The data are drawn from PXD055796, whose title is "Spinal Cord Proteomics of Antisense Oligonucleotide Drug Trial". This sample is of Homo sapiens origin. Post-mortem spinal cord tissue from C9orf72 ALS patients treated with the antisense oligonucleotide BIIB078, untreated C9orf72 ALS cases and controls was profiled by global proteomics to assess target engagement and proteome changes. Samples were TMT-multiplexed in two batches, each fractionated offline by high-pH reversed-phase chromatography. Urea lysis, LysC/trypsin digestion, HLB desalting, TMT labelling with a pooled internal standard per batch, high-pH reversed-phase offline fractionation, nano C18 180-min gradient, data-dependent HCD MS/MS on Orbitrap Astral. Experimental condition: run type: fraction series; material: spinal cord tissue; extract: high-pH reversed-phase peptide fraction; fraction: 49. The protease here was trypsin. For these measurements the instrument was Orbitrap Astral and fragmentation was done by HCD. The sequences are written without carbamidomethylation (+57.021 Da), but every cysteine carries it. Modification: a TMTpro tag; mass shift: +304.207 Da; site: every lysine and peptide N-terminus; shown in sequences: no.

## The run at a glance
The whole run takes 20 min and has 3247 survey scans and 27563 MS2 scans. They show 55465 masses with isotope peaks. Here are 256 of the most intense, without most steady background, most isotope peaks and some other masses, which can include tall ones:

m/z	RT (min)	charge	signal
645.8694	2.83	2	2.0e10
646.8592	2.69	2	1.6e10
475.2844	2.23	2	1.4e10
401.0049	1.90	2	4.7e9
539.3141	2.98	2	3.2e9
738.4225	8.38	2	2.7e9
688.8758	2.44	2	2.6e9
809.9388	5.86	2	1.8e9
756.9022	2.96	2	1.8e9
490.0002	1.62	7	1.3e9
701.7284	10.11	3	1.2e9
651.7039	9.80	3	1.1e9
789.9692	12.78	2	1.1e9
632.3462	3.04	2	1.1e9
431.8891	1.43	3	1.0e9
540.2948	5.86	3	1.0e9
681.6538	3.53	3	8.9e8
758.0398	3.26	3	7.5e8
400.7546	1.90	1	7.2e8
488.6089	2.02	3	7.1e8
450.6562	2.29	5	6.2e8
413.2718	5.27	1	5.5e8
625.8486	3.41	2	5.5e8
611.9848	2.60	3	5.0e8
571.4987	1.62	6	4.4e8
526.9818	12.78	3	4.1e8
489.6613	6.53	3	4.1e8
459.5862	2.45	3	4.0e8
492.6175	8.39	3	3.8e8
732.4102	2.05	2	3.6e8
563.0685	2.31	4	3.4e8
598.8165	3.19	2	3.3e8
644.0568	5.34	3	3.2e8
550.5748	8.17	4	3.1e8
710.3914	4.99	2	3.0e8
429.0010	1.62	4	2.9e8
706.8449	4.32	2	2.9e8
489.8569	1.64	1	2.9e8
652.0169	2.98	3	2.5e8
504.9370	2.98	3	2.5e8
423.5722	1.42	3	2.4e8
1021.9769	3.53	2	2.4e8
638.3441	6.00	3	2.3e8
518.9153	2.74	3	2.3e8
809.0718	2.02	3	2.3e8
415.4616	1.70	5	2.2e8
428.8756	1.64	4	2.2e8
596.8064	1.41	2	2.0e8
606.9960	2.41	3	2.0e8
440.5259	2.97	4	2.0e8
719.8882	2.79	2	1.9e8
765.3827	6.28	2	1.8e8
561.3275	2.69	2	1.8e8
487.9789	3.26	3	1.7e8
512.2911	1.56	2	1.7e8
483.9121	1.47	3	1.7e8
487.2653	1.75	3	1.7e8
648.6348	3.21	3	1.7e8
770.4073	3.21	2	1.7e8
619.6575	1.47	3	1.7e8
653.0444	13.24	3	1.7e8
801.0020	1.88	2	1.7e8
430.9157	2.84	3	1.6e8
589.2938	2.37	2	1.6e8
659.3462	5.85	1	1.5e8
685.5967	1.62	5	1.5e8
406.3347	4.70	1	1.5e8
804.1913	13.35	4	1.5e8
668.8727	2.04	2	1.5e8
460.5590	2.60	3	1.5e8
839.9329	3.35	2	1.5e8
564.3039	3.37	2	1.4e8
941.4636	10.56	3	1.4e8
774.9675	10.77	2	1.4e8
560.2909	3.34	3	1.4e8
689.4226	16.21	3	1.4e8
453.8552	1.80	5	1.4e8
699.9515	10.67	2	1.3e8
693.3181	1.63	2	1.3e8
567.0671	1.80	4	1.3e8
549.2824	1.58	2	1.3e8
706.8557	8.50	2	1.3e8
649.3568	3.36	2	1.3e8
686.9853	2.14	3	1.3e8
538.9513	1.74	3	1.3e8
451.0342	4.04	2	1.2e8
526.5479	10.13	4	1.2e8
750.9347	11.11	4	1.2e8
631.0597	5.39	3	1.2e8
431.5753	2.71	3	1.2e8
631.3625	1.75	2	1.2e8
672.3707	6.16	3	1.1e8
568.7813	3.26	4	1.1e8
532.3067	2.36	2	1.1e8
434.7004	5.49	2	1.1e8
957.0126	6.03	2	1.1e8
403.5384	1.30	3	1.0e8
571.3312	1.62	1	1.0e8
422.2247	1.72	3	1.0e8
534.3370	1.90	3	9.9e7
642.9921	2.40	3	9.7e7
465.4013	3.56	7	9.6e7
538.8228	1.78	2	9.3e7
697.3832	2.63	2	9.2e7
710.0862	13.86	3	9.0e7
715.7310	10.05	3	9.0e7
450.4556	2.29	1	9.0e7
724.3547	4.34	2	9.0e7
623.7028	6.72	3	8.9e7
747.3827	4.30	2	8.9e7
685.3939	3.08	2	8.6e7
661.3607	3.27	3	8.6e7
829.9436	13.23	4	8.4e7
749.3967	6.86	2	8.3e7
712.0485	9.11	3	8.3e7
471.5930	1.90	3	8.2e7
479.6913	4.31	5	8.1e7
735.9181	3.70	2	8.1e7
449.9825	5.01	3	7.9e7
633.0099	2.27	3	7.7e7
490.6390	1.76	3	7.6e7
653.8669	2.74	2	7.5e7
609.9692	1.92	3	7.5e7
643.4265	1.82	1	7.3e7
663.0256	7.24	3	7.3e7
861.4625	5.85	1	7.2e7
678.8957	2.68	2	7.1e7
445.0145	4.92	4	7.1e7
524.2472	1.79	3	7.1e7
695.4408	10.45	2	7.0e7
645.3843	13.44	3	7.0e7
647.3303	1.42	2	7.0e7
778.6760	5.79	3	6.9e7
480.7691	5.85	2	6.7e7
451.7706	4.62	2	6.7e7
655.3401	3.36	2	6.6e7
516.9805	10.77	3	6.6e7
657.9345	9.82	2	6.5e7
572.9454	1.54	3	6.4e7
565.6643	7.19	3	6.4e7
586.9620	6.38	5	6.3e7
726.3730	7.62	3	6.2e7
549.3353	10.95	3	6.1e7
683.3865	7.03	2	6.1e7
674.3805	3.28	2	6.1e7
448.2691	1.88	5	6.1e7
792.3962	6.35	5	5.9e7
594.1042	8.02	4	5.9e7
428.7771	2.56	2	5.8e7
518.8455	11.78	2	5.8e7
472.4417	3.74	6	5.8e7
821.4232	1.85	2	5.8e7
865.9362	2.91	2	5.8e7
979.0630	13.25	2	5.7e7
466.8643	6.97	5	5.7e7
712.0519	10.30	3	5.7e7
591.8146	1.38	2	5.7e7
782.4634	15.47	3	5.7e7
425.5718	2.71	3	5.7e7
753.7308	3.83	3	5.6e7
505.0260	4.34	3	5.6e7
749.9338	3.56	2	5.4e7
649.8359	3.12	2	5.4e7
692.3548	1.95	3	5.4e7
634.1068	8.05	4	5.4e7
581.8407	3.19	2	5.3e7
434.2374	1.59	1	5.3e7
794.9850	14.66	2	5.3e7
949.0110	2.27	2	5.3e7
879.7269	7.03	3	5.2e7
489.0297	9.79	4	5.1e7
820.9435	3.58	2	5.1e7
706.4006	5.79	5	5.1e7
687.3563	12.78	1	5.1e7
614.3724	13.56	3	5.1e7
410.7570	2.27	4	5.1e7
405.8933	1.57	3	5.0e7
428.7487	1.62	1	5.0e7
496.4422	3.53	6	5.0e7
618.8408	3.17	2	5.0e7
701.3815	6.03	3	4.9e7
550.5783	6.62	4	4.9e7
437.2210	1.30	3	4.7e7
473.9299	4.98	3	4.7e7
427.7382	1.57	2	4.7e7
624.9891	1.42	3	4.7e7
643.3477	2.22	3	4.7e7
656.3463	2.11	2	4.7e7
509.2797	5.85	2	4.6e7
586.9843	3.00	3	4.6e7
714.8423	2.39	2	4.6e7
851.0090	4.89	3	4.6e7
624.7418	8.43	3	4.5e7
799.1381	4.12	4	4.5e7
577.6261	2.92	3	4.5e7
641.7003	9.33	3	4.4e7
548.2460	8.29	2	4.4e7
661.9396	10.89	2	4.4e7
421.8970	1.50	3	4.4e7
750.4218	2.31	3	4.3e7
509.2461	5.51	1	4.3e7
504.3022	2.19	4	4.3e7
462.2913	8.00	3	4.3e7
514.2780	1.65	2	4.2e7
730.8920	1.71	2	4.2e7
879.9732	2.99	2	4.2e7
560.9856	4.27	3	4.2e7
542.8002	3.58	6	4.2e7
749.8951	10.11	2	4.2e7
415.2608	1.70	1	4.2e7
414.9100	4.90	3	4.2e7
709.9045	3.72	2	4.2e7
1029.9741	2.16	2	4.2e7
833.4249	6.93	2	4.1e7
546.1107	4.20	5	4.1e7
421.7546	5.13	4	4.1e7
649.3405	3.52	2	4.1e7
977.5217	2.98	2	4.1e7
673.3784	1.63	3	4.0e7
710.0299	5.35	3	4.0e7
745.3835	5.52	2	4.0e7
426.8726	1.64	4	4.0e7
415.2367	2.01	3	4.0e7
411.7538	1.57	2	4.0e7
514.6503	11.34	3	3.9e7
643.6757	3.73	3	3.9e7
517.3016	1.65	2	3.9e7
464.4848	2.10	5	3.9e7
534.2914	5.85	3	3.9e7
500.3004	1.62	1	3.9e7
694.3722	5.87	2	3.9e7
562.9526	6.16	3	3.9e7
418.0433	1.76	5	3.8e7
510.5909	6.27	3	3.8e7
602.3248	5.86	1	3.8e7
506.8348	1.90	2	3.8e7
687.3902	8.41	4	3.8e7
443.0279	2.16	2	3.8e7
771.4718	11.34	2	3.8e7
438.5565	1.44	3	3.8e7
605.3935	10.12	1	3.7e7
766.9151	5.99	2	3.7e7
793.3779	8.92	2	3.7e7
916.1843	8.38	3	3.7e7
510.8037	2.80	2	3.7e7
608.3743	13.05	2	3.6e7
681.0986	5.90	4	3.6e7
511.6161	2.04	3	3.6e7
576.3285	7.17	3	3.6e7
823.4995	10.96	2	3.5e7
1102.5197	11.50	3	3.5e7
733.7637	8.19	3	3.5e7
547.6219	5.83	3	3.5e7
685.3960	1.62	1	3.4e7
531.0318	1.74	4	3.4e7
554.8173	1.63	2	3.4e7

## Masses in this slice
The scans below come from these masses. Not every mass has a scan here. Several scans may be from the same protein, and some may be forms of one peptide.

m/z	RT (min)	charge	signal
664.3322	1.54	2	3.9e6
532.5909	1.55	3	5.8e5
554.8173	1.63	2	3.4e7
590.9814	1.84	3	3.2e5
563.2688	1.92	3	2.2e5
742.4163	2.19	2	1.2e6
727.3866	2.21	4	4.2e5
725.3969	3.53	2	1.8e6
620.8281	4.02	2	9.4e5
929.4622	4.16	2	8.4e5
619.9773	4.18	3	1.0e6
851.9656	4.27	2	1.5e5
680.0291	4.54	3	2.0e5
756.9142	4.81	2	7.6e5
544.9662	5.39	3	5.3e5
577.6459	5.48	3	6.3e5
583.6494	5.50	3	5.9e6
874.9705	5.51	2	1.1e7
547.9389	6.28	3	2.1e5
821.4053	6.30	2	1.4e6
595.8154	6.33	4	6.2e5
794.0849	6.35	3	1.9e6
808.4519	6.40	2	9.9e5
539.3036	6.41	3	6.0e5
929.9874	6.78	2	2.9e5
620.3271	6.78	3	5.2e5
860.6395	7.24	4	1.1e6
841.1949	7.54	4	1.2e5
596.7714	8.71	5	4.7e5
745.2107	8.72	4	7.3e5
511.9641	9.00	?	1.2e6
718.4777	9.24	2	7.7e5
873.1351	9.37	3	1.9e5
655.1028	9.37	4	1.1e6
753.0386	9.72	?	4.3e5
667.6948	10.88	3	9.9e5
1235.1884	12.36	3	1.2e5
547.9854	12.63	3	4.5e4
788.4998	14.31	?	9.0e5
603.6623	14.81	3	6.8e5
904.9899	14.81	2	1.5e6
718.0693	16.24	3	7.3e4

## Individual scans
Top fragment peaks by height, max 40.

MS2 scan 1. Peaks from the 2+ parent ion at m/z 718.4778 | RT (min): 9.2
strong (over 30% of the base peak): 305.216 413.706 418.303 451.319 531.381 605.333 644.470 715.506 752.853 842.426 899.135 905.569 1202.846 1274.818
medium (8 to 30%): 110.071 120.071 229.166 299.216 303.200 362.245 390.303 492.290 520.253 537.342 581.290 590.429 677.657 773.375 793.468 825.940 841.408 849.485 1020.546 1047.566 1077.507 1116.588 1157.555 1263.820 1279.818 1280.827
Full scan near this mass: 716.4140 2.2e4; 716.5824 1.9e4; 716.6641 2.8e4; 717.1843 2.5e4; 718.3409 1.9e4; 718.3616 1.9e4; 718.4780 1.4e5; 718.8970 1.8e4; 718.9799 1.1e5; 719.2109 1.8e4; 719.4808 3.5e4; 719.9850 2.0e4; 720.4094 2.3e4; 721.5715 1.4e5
Interpretation: ILLAVNGK [good, 95%]
Peak identities: 305.22 (cleaved tag) | 390.30 (a1) | 418.30 (b1) | 451.32 (y1) | 531.38 (b2) | 644.47 (b3) | 715.51 (b4) | 905.57 (y6)

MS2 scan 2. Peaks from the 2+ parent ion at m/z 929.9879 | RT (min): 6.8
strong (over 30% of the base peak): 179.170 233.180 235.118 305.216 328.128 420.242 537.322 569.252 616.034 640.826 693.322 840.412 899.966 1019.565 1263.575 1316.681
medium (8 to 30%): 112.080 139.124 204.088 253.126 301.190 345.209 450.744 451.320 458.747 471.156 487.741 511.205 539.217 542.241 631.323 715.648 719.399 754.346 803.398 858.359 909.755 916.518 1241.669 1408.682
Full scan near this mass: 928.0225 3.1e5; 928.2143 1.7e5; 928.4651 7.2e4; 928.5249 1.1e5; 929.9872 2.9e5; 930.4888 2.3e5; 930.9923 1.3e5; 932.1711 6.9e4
Interpretation: DGTFDPDNLEK [good, 90%]
Peak identities: 305.22 (cleaved tag) | 420.24 (b1) | 451.32 (y1) | 840.41 (b5) | 1019.57 (y6) | 1408.68 (b10)

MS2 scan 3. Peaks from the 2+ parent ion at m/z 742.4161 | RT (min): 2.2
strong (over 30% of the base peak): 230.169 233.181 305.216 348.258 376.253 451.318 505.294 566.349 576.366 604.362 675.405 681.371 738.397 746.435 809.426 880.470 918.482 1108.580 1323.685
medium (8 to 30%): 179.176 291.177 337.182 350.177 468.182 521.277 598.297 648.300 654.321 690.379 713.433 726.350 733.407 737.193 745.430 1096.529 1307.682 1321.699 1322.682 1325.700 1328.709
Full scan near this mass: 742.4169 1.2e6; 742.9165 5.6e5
Interpretation: AEVAAGDDK [firm, 99%]
Peak identities: 305.22 (cleaved tag) | 348.26 (a1) | 376.25 (b1) | 451.32 (y1) | 505.29 (b2) | 566.35 (y2) | 576.37 (a3) | 604.36 (b3) | 675.41 (b4) | 681.37 (y3) | 733.41 (precursor-H2O^2+) | 738.40 (y4) | 746.44 (b5) | 809.43 (y5) | 880.47 (y6) | 918.48 (b7) | 1108.58 (y8)

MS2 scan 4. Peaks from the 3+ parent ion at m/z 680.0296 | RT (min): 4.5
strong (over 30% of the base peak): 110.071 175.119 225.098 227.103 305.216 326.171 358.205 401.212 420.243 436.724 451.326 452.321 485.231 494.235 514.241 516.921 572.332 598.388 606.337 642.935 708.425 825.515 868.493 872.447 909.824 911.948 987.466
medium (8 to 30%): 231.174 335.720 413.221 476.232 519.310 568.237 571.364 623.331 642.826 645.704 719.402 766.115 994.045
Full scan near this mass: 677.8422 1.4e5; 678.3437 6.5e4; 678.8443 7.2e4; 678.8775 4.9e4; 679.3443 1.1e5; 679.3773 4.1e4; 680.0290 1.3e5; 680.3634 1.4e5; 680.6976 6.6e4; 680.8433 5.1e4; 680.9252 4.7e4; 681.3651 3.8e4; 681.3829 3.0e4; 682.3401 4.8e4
Interpretation: DVSHEDPEVQFK [firm, 99%]
Peak identities: 110.07 (H immonium) | 305.22 (cleaved tag) | 326.17 (internal-PEV) | 420.24 (b1) | 436.72 (b5^2+) | 451.33 (y1) | 485.23 (b6-H2O^2+) | 494.24 (b6^2+) | 519.31 (b2) | 598.39 (y2) | 606.34 (b3) | 825.52 (y4) | 872.45 (b5) | 987.47 (b6)

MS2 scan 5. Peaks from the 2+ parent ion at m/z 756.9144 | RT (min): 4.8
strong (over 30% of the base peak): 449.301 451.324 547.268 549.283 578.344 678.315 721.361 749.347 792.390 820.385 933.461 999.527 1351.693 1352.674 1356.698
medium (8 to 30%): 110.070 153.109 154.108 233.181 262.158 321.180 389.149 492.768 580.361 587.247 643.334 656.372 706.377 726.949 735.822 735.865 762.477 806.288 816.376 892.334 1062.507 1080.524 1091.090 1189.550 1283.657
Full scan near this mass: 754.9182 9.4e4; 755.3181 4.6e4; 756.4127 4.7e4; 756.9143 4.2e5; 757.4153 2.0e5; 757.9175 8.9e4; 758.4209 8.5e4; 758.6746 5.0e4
Interpretation: none found

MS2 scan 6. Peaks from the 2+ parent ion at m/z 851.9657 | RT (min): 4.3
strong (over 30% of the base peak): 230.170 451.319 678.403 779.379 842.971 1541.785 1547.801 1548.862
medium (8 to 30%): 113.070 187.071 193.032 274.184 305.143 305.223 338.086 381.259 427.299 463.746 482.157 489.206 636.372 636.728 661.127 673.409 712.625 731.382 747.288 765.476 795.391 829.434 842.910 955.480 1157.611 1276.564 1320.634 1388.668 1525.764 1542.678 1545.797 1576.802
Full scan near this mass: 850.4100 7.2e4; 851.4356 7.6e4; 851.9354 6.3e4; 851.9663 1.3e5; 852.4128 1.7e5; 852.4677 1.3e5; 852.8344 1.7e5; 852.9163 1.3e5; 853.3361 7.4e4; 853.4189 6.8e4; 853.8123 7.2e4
Interpretation: unassigned

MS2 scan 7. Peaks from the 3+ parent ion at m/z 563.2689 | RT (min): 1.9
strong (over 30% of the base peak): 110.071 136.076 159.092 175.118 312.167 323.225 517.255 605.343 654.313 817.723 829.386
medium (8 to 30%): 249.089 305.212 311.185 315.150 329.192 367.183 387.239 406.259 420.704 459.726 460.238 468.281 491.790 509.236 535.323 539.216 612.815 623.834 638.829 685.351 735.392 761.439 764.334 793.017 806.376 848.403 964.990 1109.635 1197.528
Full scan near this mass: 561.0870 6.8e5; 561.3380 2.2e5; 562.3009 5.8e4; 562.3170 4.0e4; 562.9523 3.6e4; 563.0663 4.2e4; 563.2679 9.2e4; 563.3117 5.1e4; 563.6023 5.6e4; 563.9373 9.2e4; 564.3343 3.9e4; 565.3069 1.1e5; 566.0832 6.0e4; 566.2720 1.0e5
Interpretation: DANENWHGMPGR [firm, 99%]
Peak identities: 110.07 (H immonium) | 159.09 (W immonium) | 175.12 (y1) | 305.21 (cleaved tag) | 311.19 (y3-H2O) | 312.17 (y3-NH3) | 329.19 (y3) | 420.70 (y7^2+) | 460.24 (y4) | 517.26 (y5) | 654.31 (y6) | 848.40 (b5) | 1197.53 (y10)

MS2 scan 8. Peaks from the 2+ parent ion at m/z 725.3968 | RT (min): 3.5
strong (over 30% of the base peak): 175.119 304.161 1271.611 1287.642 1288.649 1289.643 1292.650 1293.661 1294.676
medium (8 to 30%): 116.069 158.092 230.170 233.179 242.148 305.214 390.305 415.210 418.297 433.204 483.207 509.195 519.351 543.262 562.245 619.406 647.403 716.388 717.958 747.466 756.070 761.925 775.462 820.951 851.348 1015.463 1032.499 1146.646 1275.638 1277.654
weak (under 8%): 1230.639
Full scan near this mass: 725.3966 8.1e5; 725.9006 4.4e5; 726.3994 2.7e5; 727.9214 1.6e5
Interpretation: LTQQLEEER [firm, 99%]
Peak identities: 158.09 (y1-NH3) | 175.12 (y1) | 304.16 (y2) | 305.21 (cleaved tag) | 390.31 (a1) | 418.30 (b1) | 433.20 (y3) | 519.35 (b2) | 562.25 (y4) | 619.41 (a3) | 647.40 (b3) | 716.39 (precursor-H2O^2+) | 747.47 (a4) | 775.46 (b4) | 1015.46 (y8-NH3) | 1032.50 (y8) | 1146.65 (b7)

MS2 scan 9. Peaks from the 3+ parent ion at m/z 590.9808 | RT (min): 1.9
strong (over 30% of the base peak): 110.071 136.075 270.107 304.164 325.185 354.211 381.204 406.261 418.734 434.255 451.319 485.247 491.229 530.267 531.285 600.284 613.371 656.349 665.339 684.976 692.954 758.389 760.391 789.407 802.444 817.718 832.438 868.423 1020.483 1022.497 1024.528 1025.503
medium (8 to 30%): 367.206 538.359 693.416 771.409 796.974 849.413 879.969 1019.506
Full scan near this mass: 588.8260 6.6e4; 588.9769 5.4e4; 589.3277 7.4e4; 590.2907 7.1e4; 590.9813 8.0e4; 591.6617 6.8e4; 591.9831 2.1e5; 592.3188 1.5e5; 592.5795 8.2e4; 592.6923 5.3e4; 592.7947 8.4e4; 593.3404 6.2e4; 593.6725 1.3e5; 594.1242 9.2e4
Interpretation: TPEEAHALSAPTSR [good, 90%]
Peak identities: 110.07 (H immonium) | 406.26 (b1) | 485.25 (b6^2+) | 531.29 (y5) | 656.35 (b10^2+) | 802.44 (y8) | 832.44 (b5)

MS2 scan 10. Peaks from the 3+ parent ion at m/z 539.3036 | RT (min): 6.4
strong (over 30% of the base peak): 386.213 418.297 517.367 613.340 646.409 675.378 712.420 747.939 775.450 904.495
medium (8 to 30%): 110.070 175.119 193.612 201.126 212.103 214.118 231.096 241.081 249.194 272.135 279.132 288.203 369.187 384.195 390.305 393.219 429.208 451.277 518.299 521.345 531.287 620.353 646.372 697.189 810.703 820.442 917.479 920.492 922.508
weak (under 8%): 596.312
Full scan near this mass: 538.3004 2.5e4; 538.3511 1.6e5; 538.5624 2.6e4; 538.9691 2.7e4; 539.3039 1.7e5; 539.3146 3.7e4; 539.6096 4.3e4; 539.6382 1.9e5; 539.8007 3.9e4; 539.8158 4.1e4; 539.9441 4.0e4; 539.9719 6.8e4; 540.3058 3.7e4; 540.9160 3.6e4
Interpretation: LVEEEVNIPNR [firm, 99%]
Peak identities: 175.12 (y1) | 193.61 (y3^2+) | 212.10 (internal-PN) | 214.12 (internal-VN) | 272.14 (y2-NH3) | 369.19 (y3-NH3) | 386.21 (y3) | 390.31 (a1) | 418.30 (b1) | 517.37 (b2) | 596.31 (y5-NH3) | 613.34 (y5) | 646.41 (b3) | 775.45 (b4) | 904.50 (b5)

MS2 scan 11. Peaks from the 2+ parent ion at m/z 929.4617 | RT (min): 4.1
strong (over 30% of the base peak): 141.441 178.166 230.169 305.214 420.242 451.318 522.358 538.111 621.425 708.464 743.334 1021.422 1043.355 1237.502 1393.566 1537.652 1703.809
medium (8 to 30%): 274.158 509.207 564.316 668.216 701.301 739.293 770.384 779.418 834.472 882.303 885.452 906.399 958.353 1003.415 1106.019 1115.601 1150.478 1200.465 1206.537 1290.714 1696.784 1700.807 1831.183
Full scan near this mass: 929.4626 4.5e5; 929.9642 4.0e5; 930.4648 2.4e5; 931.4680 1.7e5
Interpretation: DCYYDESVAK [firm, 99%]
Peak identities: 305.21 (cleaved tag) | 420.24 (b1) | 451.32 (y1) | 522.36 (y2) | 621.43 (y3) | 708.46 (y4) | 743.33 (b3) | 906.40 (b4) | 1003.42 (b5-H2O) | 1021.42 (b5) | 1115.60 (y7) | 1150.48 (b6) | 1237.50 (b7)

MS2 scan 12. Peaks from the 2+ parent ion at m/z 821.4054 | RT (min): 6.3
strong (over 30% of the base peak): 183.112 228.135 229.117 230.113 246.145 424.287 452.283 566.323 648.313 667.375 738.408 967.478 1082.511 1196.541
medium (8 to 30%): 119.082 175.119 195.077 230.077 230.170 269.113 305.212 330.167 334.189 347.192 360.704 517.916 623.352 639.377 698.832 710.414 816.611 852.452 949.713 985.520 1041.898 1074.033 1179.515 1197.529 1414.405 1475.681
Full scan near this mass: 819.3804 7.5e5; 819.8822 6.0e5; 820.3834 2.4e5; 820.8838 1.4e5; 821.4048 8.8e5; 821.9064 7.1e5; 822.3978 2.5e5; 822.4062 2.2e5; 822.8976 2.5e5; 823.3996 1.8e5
Interpretation: FNTANDDNVTQV [firm, 99%]
Peak identities: 228.14 (y2-H2O) | 229.12 (y2-NH3) | 230.08 (internal-ND) | 230.11 (internal-TQ) | 246.15 (y2) | 305.21 (cleaved tag) | 330.17 (y3-NH3) | 347.19 (y3) | 424.29 (a1) | 452.28 (b1) | 566.32 (b2) | 639.38 (a3) | 667.38 (b3) | 710.41 (a4) | 738.41 (b4) | 852.45 (b5) | 967.48 (b6) | 1082.51 (b7) | 1179.52 (b8-NH3) | 1196.54 (b8)

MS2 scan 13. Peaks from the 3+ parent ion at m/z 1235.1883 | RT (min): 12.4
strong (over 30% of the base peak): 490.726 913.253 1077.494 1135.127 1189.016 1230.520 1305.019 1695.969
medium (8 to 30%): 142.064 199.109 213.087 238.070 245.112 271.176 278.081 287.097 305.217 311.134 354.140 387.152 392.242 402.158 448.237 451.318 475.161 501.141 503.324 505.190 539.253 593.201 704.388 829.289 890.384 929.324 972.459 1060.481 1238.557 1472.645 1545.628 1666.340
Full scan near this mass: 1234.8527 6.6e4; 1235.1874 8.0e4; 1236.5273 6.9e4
Interpretation: SLSYPDEECNEACLEGCFCPPGLYMDER selected as M+1 [tentative, 60%]
Peak identities: 305.22 (cleaved tag) | 392.24 (b1) | 402.16 (y3-NH3) | 490.73 (y8^2+) | 539.25 (y9^2+) | 1060.48 (y9-NH3) | 1077.49 (y9)

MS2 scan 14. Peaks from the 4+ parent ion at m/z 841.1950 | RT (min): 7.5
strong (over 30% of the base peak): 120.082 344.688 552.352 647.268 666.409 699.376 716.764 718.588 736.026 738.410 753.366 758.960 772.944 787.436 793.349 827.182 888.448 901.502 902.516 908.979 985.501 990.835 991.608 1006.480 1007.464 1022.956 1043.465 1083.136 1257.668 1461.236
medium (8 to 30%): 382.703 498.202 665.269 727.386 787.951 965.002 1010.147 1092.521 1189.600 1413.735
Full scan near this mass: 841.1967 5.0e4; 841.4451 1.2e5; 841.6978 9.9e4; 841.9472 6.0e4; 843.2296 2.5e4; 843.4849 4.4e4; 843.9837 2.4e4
Interpretation: NETGGGEGVEVLVNEPYEKDGEK [tentative, 60%]
Peak identities: 787.44 (y8^2+) | 908.98 (y10^2+) | 1006.48 (b8)

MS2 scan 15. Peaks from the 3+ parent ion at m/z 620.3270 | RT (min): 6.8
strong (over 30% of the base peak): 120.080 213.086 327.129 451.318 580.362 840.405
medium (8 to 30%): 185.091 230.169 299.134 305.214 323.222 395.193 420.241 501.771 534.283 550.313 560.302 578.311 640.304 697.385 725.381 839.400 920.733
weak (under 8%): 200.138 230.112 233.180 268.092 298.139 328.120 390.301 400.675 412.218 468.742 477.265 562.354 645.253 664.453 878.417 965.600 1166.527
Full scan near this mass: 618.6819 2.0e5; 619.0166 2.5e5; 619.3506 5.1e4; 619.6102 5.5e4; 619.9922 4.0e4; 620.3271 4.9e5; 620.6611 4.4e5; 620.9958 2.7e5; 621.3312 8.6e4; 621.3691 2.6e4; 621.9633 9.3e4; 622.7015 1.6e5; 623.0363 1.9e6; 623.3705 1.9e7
The same neutral mass as scan 2, in a different charge state and at about the same time. The peaks in common include that scan's b1, b5 and y1.
Interpretation: DGTFDPDNLEK [firm, 99%]
Peak identities: 120.08 (F immonium) | 185.09 (internal-DP-CO) | 213.09 (internal-DP) | 305.21 (cleaved tag) | 327.13 (internal-PDN) | 420.24 (b1) | 451.32 (y1) | 477.27 (b2) | 501.77 (y6-NH3^2+) | 550.31 (a3) | 560.30 (b3-H2O) | 562.35 (y2-H2O) | 578.31 (b3) | 580.36 (y2) | 697.39 (a4) | 725.38 (b4) | 840.41 (b5) | 1166.53 (b8)

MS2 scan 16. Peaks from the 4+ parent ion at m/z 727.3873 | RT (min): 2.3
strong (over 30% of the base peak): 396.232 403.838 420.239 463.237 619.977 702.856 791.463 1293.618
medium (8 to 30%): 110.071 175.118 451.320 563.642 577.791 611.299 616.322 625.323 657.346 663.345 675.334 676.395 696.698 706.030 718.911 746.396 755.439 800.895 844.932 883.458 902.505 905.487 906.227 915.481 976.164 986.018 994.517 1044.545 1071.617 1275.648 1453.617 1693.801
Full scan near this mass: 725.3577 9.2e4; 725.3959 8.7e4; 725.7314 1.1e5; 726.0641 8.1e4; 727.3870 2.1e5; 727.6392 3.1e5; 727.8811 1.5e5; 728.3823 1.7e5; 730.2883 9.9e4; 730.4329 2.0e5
Interpretation: DPTQHKEDEGEIQPENK [good, 90%]
Peak identities: 110.07 (H immonium) | 396.23 (y4^2+) | 420.24 (b1) | 451.32 (y1) | 663.35 (b12^3+) | 676.40 (y3-H2O) | 706.03 (b13^3+) | 746.40 (b4) | 791.46 (y4) | 844.93 (b9^2+) | 883.46 (b5) | 994.52 (b12^2+)

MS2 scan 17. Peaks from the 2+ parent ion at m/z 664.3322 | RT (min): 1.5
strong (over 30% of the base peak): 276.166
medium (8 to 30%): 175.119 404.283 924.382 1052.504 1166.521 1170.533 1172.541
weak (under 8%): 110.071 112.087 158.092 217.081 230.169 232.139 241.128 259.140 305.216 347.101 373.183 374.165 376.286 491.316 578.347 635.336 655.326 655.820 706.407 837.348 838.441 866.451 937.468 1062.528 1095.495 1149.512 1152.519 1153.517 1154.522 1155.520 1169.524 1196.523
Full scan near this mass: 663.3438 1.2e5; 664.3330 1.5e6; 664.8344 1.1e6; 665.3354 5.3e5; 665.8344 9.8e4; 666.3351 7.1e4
Interpretation: VSSQCADTR [firm, 99%]
Peak identities: 112.09 (R-NH3 immonium) | 158.09 (y1-NH3) | 175.12 (y1) | 217.08 (internal-DT) | 259.14 (y2-NH3) | 276.17 (y2) | 305.22 (cleaved tag) | 347.10 (internal-CAD) | 373.18 (y3-H2O) | 374.17 (y3-NH3) | 376.29 (a1) | 404.28 (b1) | 491.32 (b2) | 578.35 (b3) | 655.33 (precursor-H2O^2+) | 655.82 (precursor-NH3^2+) | 706.41 (b4) | 837.35 (y7) | 924.38 (y8) | 937.47 (b6) | 1052.50 (b7)

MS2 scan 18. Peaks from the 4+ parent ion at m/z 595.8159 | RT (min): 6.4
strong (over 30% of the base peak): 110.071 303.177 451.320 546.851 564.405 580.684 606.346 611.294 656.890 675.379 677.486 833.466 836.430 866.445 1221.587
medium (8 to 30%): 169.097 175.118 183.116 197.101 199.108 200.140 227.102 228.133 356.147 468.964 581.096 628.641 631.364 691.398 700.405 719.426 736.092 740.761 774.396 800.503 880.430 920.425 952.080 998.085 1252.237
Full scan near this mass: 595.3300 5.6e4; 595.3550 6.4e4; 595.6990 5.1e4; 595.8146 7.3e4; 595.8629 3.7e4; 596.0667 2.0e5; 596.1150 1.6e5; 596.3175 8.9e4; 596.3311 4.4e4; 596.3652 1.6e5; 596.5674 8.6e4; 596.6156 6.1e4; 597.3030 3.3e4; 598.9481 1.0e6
Interpretation: TAELNVQVPEEPTHLDQR [good, 90%]
Peak identities: 110.07 (H immonium) | 175.12 (y1) | 303.18 (y2) | 356.15 (internal-PEE) | 606.35 (b3) | 611.29 (y10^2+) | 719.43 (b4) | 774.40 (y13^2+) | 833.47 (b5) | 866.45 (y7) | 1221.59 (y10)

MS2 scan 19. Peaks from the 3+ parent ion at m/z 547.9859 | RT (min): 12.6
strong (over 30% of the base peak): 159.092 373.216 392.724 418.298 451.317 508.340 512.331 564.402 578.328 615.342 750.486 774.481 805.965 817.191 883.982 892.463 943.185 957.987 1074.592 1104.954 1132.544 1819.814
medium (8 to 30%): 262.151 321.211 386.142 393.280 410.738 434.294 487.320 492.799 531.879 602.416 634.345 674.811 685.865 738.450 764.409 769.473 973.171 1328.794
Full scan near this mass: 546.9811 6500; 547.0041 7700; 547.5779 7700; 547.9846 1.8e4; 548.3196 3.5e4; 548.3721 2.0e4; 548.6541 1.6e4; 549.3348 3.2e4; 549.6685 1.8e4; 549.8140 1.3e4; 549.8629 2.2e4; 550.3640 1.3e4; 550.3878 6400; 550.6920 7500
Interpretation: ICWQWLK [firm, 99%]
Peak identities: 159.09 (W immonium) | 418.30 (b1) | 434.29 (y1-NH3) | 451.32 (y1) | 564.40 (y2) | 578.33 (b2) | 750.49 (y3) | 764.41 (b3) | 892.46 (b4)

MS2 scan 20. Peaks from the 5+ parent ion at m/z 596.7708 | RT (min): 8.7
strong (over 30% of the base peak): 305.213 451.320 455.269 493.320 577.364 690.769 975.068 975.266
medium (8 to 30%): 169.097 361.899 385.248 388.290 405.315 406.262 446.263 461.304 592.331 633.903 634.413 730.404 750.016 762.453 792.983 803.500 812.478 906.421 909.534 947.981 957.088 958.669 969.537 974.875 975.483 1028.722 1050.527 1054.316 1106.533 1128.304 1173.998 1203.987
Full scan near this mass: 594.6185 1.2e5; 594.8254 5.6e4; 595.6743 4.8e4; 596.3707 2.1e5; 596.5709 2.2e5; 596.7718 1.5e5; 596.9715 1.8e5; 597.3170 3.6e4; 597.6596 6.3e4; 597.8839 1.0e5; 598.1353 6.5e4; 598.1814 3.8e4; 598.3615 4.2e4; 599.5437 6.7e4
Interpretation: TFKPAIQELKPPTYK selected as M+2 [firm, 99%]
Peak identities: 305.21 (cleaved tag) | 406.26 (b1) | 446.26 (y5-H2O^2+) | 451.32 (y1) | 455.27 (y5^2+) | 493.32 (b3^2+) | 577.36 (b5^2+) | 633.90 (b6^2+) | 762.45 (b8^2+) | 812.48 (y4) | 909.53 (y5)

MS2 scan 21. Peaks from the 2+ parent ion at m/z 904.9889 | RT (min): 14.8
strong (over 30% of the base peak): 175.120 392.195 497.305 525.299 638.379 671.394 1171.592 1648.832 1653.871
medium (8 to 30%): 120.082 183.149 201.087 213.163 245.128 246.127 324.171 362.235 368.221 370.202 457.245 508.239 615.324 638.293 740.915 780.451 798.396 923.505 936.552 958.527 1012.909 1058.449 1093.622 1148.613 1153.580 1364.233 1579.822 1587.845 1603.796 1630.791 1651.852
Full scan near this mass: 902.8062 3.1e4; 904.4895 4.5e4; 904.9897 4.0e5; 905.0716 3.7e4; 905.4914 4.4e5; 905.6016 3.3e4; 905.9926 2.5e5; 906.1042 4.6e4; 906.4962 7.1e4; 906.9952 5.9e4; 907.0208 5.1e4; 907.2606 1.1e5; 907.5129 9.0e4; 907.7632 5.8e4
Interpretation: GYIPIYTPFFMR [good, 90%]
Peak identities: 120.08 (F immonium) | 175.12 (y1) | 362.24 (b1) | 392.20 (internal-PFF) | 497.31 (a2) | 525.30 (b2) | 638.38 (b3) | 798.40 (y6) | 1153.58 (y9-H2O) | 1171.59 (y9)

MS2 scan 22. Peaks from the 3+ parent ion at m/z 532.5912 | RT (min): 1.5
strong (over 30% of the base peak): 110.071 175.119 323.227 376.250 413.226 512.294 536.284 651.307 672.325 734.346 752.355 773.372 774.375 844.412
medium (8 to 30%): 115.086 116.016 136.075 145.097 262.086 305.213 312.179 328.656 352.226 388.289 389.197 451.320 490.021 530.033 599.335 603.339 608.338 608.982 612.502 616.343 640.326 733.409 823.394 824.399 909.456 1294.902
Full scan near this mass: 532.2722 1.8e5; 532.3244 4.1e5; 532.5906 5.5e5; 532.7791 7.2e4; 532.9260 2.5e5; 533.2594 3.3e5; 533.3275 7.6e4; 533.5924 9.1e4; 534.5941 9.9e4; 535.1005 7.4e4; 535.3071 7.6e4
Interpretation: ACDTATCVTHR [firm, 99%]
Peak identities: 110.07 (H immonium) | 175.12 (y1) | 262.09 (internal-TC) | 305.21 (cleaved tag) | 312.18 (y2) | 376.25 (b1) | 413.23 (y3) | 512.29 (y4) | 536.28 (b2) | 651.31 (b3) | 672.33 (y5) | 734.35 (b4-H2O) | 752.36 (b4) | 773.37 (y6) | 823.39 (b5) | 844.41 (y7)

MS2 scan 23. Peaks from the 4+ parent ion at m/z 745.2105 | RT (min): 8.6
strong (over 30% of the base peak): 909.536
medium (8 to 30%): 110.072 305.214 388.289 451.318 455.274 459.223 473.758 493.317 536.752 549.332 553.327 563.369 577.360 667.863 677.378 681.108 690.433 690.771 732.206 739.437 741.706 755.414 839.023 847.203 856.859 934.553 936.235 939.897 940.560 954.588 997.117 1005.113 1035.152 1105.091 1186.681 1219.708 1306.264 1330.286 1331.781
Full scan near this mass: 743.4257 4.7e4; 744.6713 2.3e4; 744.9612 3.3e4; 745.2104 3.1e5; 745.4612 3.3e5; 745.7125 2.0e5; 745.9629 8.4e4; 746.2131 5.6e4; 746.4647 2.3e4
Interpretation: TFKPAIQELKPPTYK [good, 90%]
Peak identities: 305.21 (cleaved tag) | 451.32 (y1) | 455.27 (y5^2+) | 459.22 (internal-PPTY) | 493.32 (b3^2+) | 553.33 (b2) | 577.36 (b5^2+) | 690.43 (b10^3+) | 690.77 (b10^3+ M+1) | 909.54 (y5) | 997.12 (y12^2+) | 1035.15 (b10^2+)

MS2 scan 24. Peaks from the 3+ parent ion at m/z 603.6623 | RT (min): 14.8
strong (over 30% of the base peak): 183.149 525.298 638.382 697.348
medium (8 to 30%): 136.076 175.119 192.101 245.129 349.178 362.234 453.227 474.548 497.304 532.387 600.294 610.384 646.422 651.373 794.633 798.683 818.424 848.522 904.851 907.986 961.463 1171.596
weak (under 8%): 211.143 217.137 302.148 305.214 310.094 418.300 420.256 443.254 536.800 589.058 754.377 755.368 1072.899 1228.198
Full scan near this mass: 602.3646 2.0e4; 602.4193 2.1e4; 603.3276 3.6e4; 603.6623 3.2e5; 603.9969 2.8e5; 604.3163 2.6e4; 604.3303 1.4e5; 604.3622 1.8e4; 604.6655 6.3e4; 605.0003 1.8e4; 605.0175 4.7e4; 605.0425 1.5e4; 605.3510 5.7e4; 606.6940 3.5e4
Same neutral mass as scan 21, at another charge and at about the same time. Shared peaks include that scan's b1, b2, b3, y1 and y9.
Interpretation: GYIPIYTPFFMR [firm, 99%]
Peak identities: 136.08 (Y immonium) | 175.12 (y1) | 183.15 (internal-IP-CO) | 211.14 (internal-IP) | 245.13 (internal-PF) | 305.21 (cleaved tag) | 349.18 (y5^2+) | 362.23 (b1) | 453.23 (y3) | 497.30 (a2) | 525.30 (b2) | 600.29 (y4) | 610.38 (a3) | 638.38 (b3) | 697.35 (y5) | 848.52 (b5) | 961.46 (y7) | 1171.60 (y9)

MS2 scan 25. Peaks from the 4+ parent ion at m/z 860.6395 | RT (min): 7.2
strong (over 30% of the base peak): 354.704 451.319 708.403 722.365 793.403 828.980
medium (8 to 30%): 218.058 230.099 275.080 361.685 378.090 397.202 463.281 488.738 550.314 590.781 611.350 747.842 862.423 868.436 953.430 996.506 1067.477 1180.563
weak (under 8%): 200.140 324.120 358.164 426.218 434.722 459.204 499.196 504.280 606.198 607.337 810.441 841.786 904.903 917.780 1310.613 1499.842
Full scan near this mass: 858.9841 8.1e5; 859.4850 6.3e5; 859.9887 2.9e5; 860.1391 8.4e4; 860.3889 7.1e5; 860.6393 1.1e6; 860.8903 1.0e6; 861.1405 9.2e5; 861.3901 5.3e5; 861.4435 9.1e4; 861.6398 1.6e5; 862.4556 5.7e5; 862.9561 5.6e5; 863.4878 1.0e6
Interpretation: GTSGDACNLEQGLCGCVEETGACPCK selected as M+1 [firm, 99%]
Peak identities: 218.06 (internal-CG) | 275.08 (internal-CN) | 354.70 (y3^2+) | 358.16 (internal-VEE) | 378.09 (internal-CGC) | 434.72 (y4^2+) | 451.32 (y1) | 459.20 (internal-ACNL) | 463.28 (b2) | 550.31 (b3) | 607.34 (b4) | 611.35 (y2) | 708.40 (y3) | 722.37 (b5) | 793.40 (b6) | 868.44 (y4) | 953.43 (b7) | 996.51 (y6) | 1067.48 (b8) | 1180.56 (b9)

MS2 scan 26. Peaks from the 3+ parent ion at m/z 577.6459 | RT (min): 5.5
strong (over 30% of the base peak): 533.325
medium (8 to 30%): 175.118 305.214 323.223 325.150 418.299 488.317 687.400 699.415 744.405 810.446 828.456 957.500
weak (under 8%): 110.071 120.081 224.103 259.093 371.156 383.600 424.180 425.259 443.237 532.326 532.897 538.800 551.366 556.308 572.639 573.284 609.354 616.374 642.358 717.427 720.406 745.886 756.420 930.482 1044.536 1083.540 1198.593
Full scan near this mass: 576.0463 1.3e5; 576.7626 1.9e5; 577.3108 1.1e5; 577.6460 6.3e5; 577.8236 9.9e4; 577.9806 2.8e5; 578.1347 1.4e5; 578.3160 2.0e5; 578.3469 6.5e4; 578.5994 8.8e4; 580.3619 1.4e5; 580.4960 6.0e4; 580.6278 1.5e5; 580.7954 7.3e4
Interpretation: LDPGSEET[-18.0106]QTLVR [tentative, 45%] or LDPGSEE[-18.0106]TQTLVR [tentative, 40%]
The site of the modification is ambiguous.
Peak identities under the best match: 175.12 (y1) | 259.09 (internal-EE) | 305.21 (cleaved tag) | 371.16 (internal-PGSE) | 418.30 (b1) | 488.32 (y4) | 533.33 (b2) | 616.37 (y5) | 687.40 (b4) | 699.42 (y6) | 756.42 (b5-H2O) | 810.45 (y7-H2O) | 828.46 (y7) | 957.50 (y8) | 1044.54 (y9) | 1083.54 (y10-H2O) | 1198.59 (y11)

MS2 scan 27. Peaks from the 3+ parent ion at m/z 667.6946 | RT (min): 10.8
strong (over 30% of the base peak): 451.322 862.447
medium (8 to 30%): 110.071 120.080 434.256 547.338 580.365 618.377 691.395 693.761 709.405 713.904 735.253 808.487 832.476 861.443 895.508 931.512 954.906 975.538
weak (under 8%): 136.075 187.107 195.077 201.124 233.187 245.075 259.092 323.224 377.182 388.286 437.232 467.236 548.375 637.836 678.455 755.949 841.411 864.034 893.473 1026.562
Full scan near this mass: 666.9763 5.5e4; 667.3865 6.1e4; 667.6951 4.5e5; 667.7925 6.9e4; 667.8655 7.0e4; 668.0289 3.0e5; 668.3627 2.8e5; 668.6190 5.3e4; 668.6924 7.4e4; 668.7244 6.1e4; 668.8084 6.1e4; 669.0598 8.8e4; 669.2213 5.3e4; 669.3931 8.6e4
Interpretation: ELAEDIMSVEEK [firm, 99%]
Peak identities: 187.11 (internal-SV) | 245.08 (internal-ED) | 259.09 (internal-EE) | 434.26 (b1) | 451.32 (y1) | 547.34 (b2) | 580.37 (y2) | 618.38 (b3) | 691.40 (y3-H2O) | 709.41 (y3) | 808.49 (y4) | 862.45 (b5) | 895.51 (y5) | 975.54 (b6) | 1026.56 (y6)

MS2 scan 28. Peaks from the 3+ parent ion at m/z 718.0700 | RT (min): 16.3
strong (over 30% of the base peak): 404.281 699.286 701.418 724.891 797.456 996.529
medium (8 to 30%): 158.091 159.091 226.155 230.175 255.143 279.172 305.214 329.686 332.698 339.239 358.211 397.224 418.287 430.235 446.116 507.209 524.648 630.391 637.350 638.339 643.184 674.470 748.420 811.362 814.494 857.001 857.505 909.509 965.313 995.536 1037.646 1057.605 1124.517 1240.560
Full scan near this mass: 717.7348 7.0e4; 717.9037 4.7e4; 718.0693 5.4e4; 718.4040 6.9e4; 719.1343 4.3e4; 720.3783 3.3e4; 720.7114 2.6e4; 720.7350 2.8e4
Interpretation: VPEALGWVTTPLFNFR selected as M+1 [good, 90%]
Peak identities: 158.09 (y1-NH3) | 159.09 (W immonium) | 305.21 (cleaved tag) | 358.21 (internal-PLF) | 397.22 (y6^2+) | 404.28 (b1) | 701.42 (b4) | 995.54 (y8) | 1057.61 (b7)

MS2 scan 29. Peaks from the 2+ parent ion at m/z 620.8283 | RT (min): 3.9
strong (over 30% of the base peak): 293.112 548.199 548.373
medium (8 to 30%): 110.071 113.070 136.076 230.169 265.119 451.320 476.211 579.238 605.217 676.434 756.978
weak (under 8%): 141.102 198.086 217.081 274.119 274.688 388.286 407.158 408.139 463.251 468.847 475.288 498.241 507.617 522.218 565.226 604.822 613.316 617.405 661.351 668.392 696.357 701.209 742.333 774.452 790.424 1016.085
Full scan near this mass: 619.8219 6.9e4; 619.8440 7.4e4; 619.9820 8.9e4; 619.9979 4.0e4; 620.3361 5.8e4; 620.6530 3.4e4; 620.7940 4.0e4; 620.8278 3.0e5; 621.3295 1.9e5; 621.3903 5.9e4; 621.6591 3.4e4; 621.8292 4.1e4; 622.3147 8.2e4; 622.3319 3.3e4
Interpretation: none found

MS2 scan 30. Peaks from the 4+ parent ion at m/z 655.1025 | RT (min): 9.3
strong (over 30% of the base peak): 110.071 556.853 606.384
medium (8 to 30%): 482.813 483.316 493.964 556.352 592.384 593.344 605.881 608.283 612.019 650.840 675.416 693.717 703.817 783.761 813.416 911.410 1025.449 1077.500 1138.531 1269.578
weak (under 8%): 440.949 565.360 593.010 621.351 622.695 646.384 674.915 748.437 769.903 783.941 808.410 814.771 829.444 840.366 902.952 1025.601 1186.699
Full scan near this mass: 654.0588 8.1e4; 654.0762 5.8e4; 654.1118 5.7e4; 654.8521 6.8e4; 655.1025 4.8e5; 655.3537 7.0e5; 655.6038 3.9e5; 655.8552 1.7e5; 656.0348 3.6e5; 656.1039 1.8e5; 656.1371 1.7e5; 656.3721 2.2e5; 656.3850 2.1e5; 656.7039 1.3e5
Interpretation: KVEFVHMLNATMCATTR [firm, 99%]
Peak identities: 110.07 (H immonium) | 483.32 (b3^2+) | 493.96 (b7^3+) | 556.85 (b4^2+) | 593.34 (b10^3+) | 606.38 (b5^2+) | 608.28 (y5) | 650.84 (precursor-NH3^4+) | 674.92 (b6^2+) | 675.42 (b6^2+ M+1) | 703.82 (y12^2+) | 840.37 (y7) | 911.41 (y8) | 1025.45 (y9) | 1138.53 (y10) | 1269.58 (y11)

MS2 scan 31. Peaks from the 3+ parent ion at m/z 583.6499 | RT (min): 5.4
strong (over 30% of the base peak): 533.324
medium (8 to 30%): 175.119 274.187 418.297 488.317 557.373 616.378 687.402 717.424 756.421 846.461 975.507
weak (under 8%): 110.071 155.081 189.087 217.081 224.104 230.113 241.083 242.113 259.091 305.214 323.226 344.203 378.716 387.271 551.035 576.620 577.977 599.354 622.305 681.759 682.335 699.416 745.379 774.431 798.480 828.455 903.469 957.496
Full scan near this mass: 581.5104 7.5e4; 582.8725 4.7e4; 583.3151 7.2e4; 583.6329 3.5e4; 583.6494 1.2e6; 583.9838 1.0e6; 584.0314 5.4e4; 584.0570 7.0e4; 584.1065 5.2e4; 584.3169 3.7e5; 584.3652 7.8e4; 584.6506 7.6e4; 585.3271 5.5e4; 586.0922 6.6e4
Interpretation: LDPGSEETQTLVR [firm, 99%]
Peak identities: 155.08 (internal-PG) | 175.12 (y1) | 189.09 (internal-SE-CO) | 217.08 (internal-SE) | 224.10 (internal-PGS-H2O) | 230.11 (internal-TQ) | 241.08 (internal-EE-H2O) | 242.11 (internal-PGS) | 259.09 (internal-EE) | 274.19 (y2) | 305.21 (cleaved tag) | 387.27 (y3) | 418.30 (b1) | 488.32 (y4) | 533.32 (b2) | 577.98 (precursor-NH3^3+) | 599.35 (y5-NH3) | 616.38 (y5) | 687.40 (b4) | 699.42 (y6-H2O) | 717.42 (y6) | 756.42 (b5-H2O) | 774.43 (b5) | 828.46 (y7-H2O) | 846.46 (y7) | 903.47 (b6) | 957.50 (y8-H2O) | 975.51 (y8)

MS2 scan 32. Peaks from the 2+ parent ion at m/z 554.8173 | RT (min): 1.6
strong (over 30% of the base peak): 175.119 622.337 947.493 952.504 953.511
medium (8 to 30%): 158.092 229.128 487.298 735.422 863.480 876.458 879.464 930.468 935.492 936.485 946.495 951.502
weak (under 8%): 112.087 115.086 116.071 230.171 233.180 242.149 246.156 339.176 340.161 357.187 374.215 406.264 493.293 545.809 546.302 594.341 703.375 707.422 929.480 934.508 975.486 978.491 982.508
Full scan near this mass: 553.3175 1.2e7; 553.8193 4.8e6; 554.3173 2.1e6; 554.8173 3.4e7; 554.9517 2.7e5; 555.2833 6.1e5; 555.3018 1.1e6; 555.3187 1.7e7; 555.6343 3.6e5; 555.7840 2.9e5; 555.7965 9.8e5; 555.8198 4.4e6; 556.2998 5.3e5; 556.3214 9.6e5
Interpretation: TSEIQAR [firm, 99%]
Peak identities: 112.09 (R-NH3 immonium) | 158.09 (y1-NH3) | 175.12 (y1) | 229.13 (y2-NH3) | 242.15 (internal-IQ) | 246.16 (y2) | 357.19 (y3-NH3) | 374.22 (y3) | 406.26 (b1) | 487.30 (y4) | 493.29 (b2) | 545.81 (precursor-H2O^2+) | 546.30 (precursor-NH3^2+) | 594.34 (a3) | 622.34 (b3) | 703.38 (y6) | 707.42 (a4) | 735.42 (b4) | 863.48 (b5) | 934.51 (b6)

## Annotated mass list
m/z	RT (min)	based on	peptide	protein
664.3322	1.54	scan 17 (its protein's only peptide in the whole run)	VSSQCADTR	VWF (rests on one peptide)
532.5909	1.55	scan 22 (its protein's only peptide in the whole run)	ACDTATCVTHR	CALCA (rests on one peptide)
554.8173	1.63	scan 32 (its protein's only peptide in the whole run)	TSEIQAR	BCAS1 (rests on one peptide)
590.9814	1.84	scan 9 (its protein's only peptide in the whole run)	TPEEAHALSAPTSR	SLC47A2 (rests on one peptide)
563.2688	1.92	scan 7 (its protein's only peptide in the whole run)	DANENWHGMPGR	C1orf216 (rests on one peptide)
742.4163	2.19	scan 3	AEVAAGDDK	YWHAZ
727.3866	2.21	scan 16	DPTQHKEDEGEIQPENK	SHTN1
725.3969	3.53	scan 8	LTQQLEEER	SHTN1
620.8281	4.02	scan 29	unknown	-
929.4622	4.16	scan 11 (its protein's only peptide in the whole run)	DCYYDESVAK	LAMA1 (rests on one peptide)
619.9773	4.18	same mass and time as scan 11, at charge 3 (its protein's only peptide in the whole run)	DCYYDESVAK	LAMA1 (rests on one peptide)
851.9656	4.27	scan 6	unknown	-
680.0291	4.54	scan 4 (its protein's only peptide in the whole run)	DVSHEDPEVQFK	IGHG3 (rests on one peptide)
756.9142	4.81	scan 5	unknown	-
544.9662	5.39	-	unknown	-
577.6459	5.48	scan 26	LDPGSEET[-18.0106]QTLVR (site uncertain)	EEF1G
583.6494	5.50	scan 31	LDPGSEETQTLVR	EEF1G
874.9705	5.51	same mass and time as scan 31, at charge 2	LDPGSEETQTLVR	EEF1G
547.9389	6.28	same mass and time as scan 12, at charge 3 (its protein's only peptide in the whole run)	FNTANDDNVTQV	CAT (rests on one peptide)
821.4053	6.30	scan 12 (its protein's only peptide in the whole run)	FNTANDDNVTQV	CAT (rests on one peptide)
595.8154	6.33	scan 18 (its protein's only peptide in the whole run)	TAELNVQVPEEPTHLDQR	MIA3 (rests on one peptide)
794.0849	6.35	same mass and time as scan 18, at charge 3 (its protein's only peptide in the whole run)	TAELNVQVPEEPTHLDQR	MIA3 (rests on one peptide)
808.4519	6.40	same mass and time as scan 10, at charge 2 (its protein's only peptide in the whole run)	LVEEEVNIPNR	MAT2B (rests on one peptide)
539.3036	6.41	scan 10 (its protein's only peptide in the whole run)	LVEEEVNIPNR	MAT2B (rests on one peptide)
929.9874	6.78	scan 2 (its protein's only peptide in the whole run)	DGTFDPDNLEK	MRPL41 (rests on one peptide)
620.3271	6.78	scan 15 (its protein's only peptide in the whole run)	DGTFDPDNLEK	MRPL41 (rests on one peptide)
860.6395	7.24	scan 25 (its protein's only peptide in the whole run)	GTSGDACNLEQGLCGCVEETGACPCK selected as M+1	LAMA1 (rests on one peptide)
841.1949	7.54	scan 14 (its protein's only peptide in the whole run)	NETGGGEGVEVLVNEPYEKDGEK (uncertain)	PITPNA, if the peptide is right (rests on one peptide)
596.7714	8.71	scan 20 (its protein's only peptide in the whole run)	TFKPAIQELKPPTYK selected as M+2	MRPS22 (rests on one peptide)
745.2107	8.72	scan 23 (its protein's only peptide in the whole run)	TFKPAIQELKPPTYK	MRPS22 (rests on one peptide)
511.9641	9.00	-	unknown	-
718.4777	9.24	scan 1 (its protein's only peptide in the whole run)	ILLAVNGK	PGRMC2 (rests on one peptide)
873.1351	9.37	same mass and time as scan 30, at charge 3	KVEFVHMLNATMCATTR	SARS1
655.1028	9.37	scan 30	KVEFVHMLNATMCATTR	SARS1
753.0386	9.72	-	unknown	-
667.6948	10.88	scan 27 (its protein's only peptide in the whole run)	ELAEDIMSVEEK	TTC19 (rests on one peptide)
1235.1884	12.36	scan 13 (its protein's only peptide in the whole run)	SLSYPDEECNEACLEGCFCPPGLYMDER selected as M+1 (uncertain)	VWF, if the peptide is right (rests on one peptide)
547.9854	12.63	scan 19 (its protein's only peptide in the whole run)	ICWQWLK	OAS2 (rests on one peptide)
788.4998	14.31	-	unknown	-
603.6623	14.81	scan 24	GYIPIYTPFFMR	SARS1
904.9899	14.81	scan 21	GYIPIYTPFFMR	SARS1
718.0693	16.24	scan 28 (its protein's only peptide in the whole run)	VPEALGWVTTPLFNFR selected as M+1	PIK3C2B (rests on one peptide)

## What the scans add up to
- Scans 8 and 16: 2 peptides of Shootin-1 (SHTN1, A0MZ66). These scans cover residues 272-280 and 600-616 of its 631 residues.
- Scans 11 and 25: 2 peptides of Laminin subunit alpha-1 (LAMA1, P25391). These scans cover residues 335-344 and 1096-1121 of its 3075 residues.
- Scans 21, 24 and 30: 2 peptides of Serine--tRNA ligase, cytoplasmic (SARS1, P49591). These scans cover residues 219-230 and 419-435 of its 514 residues.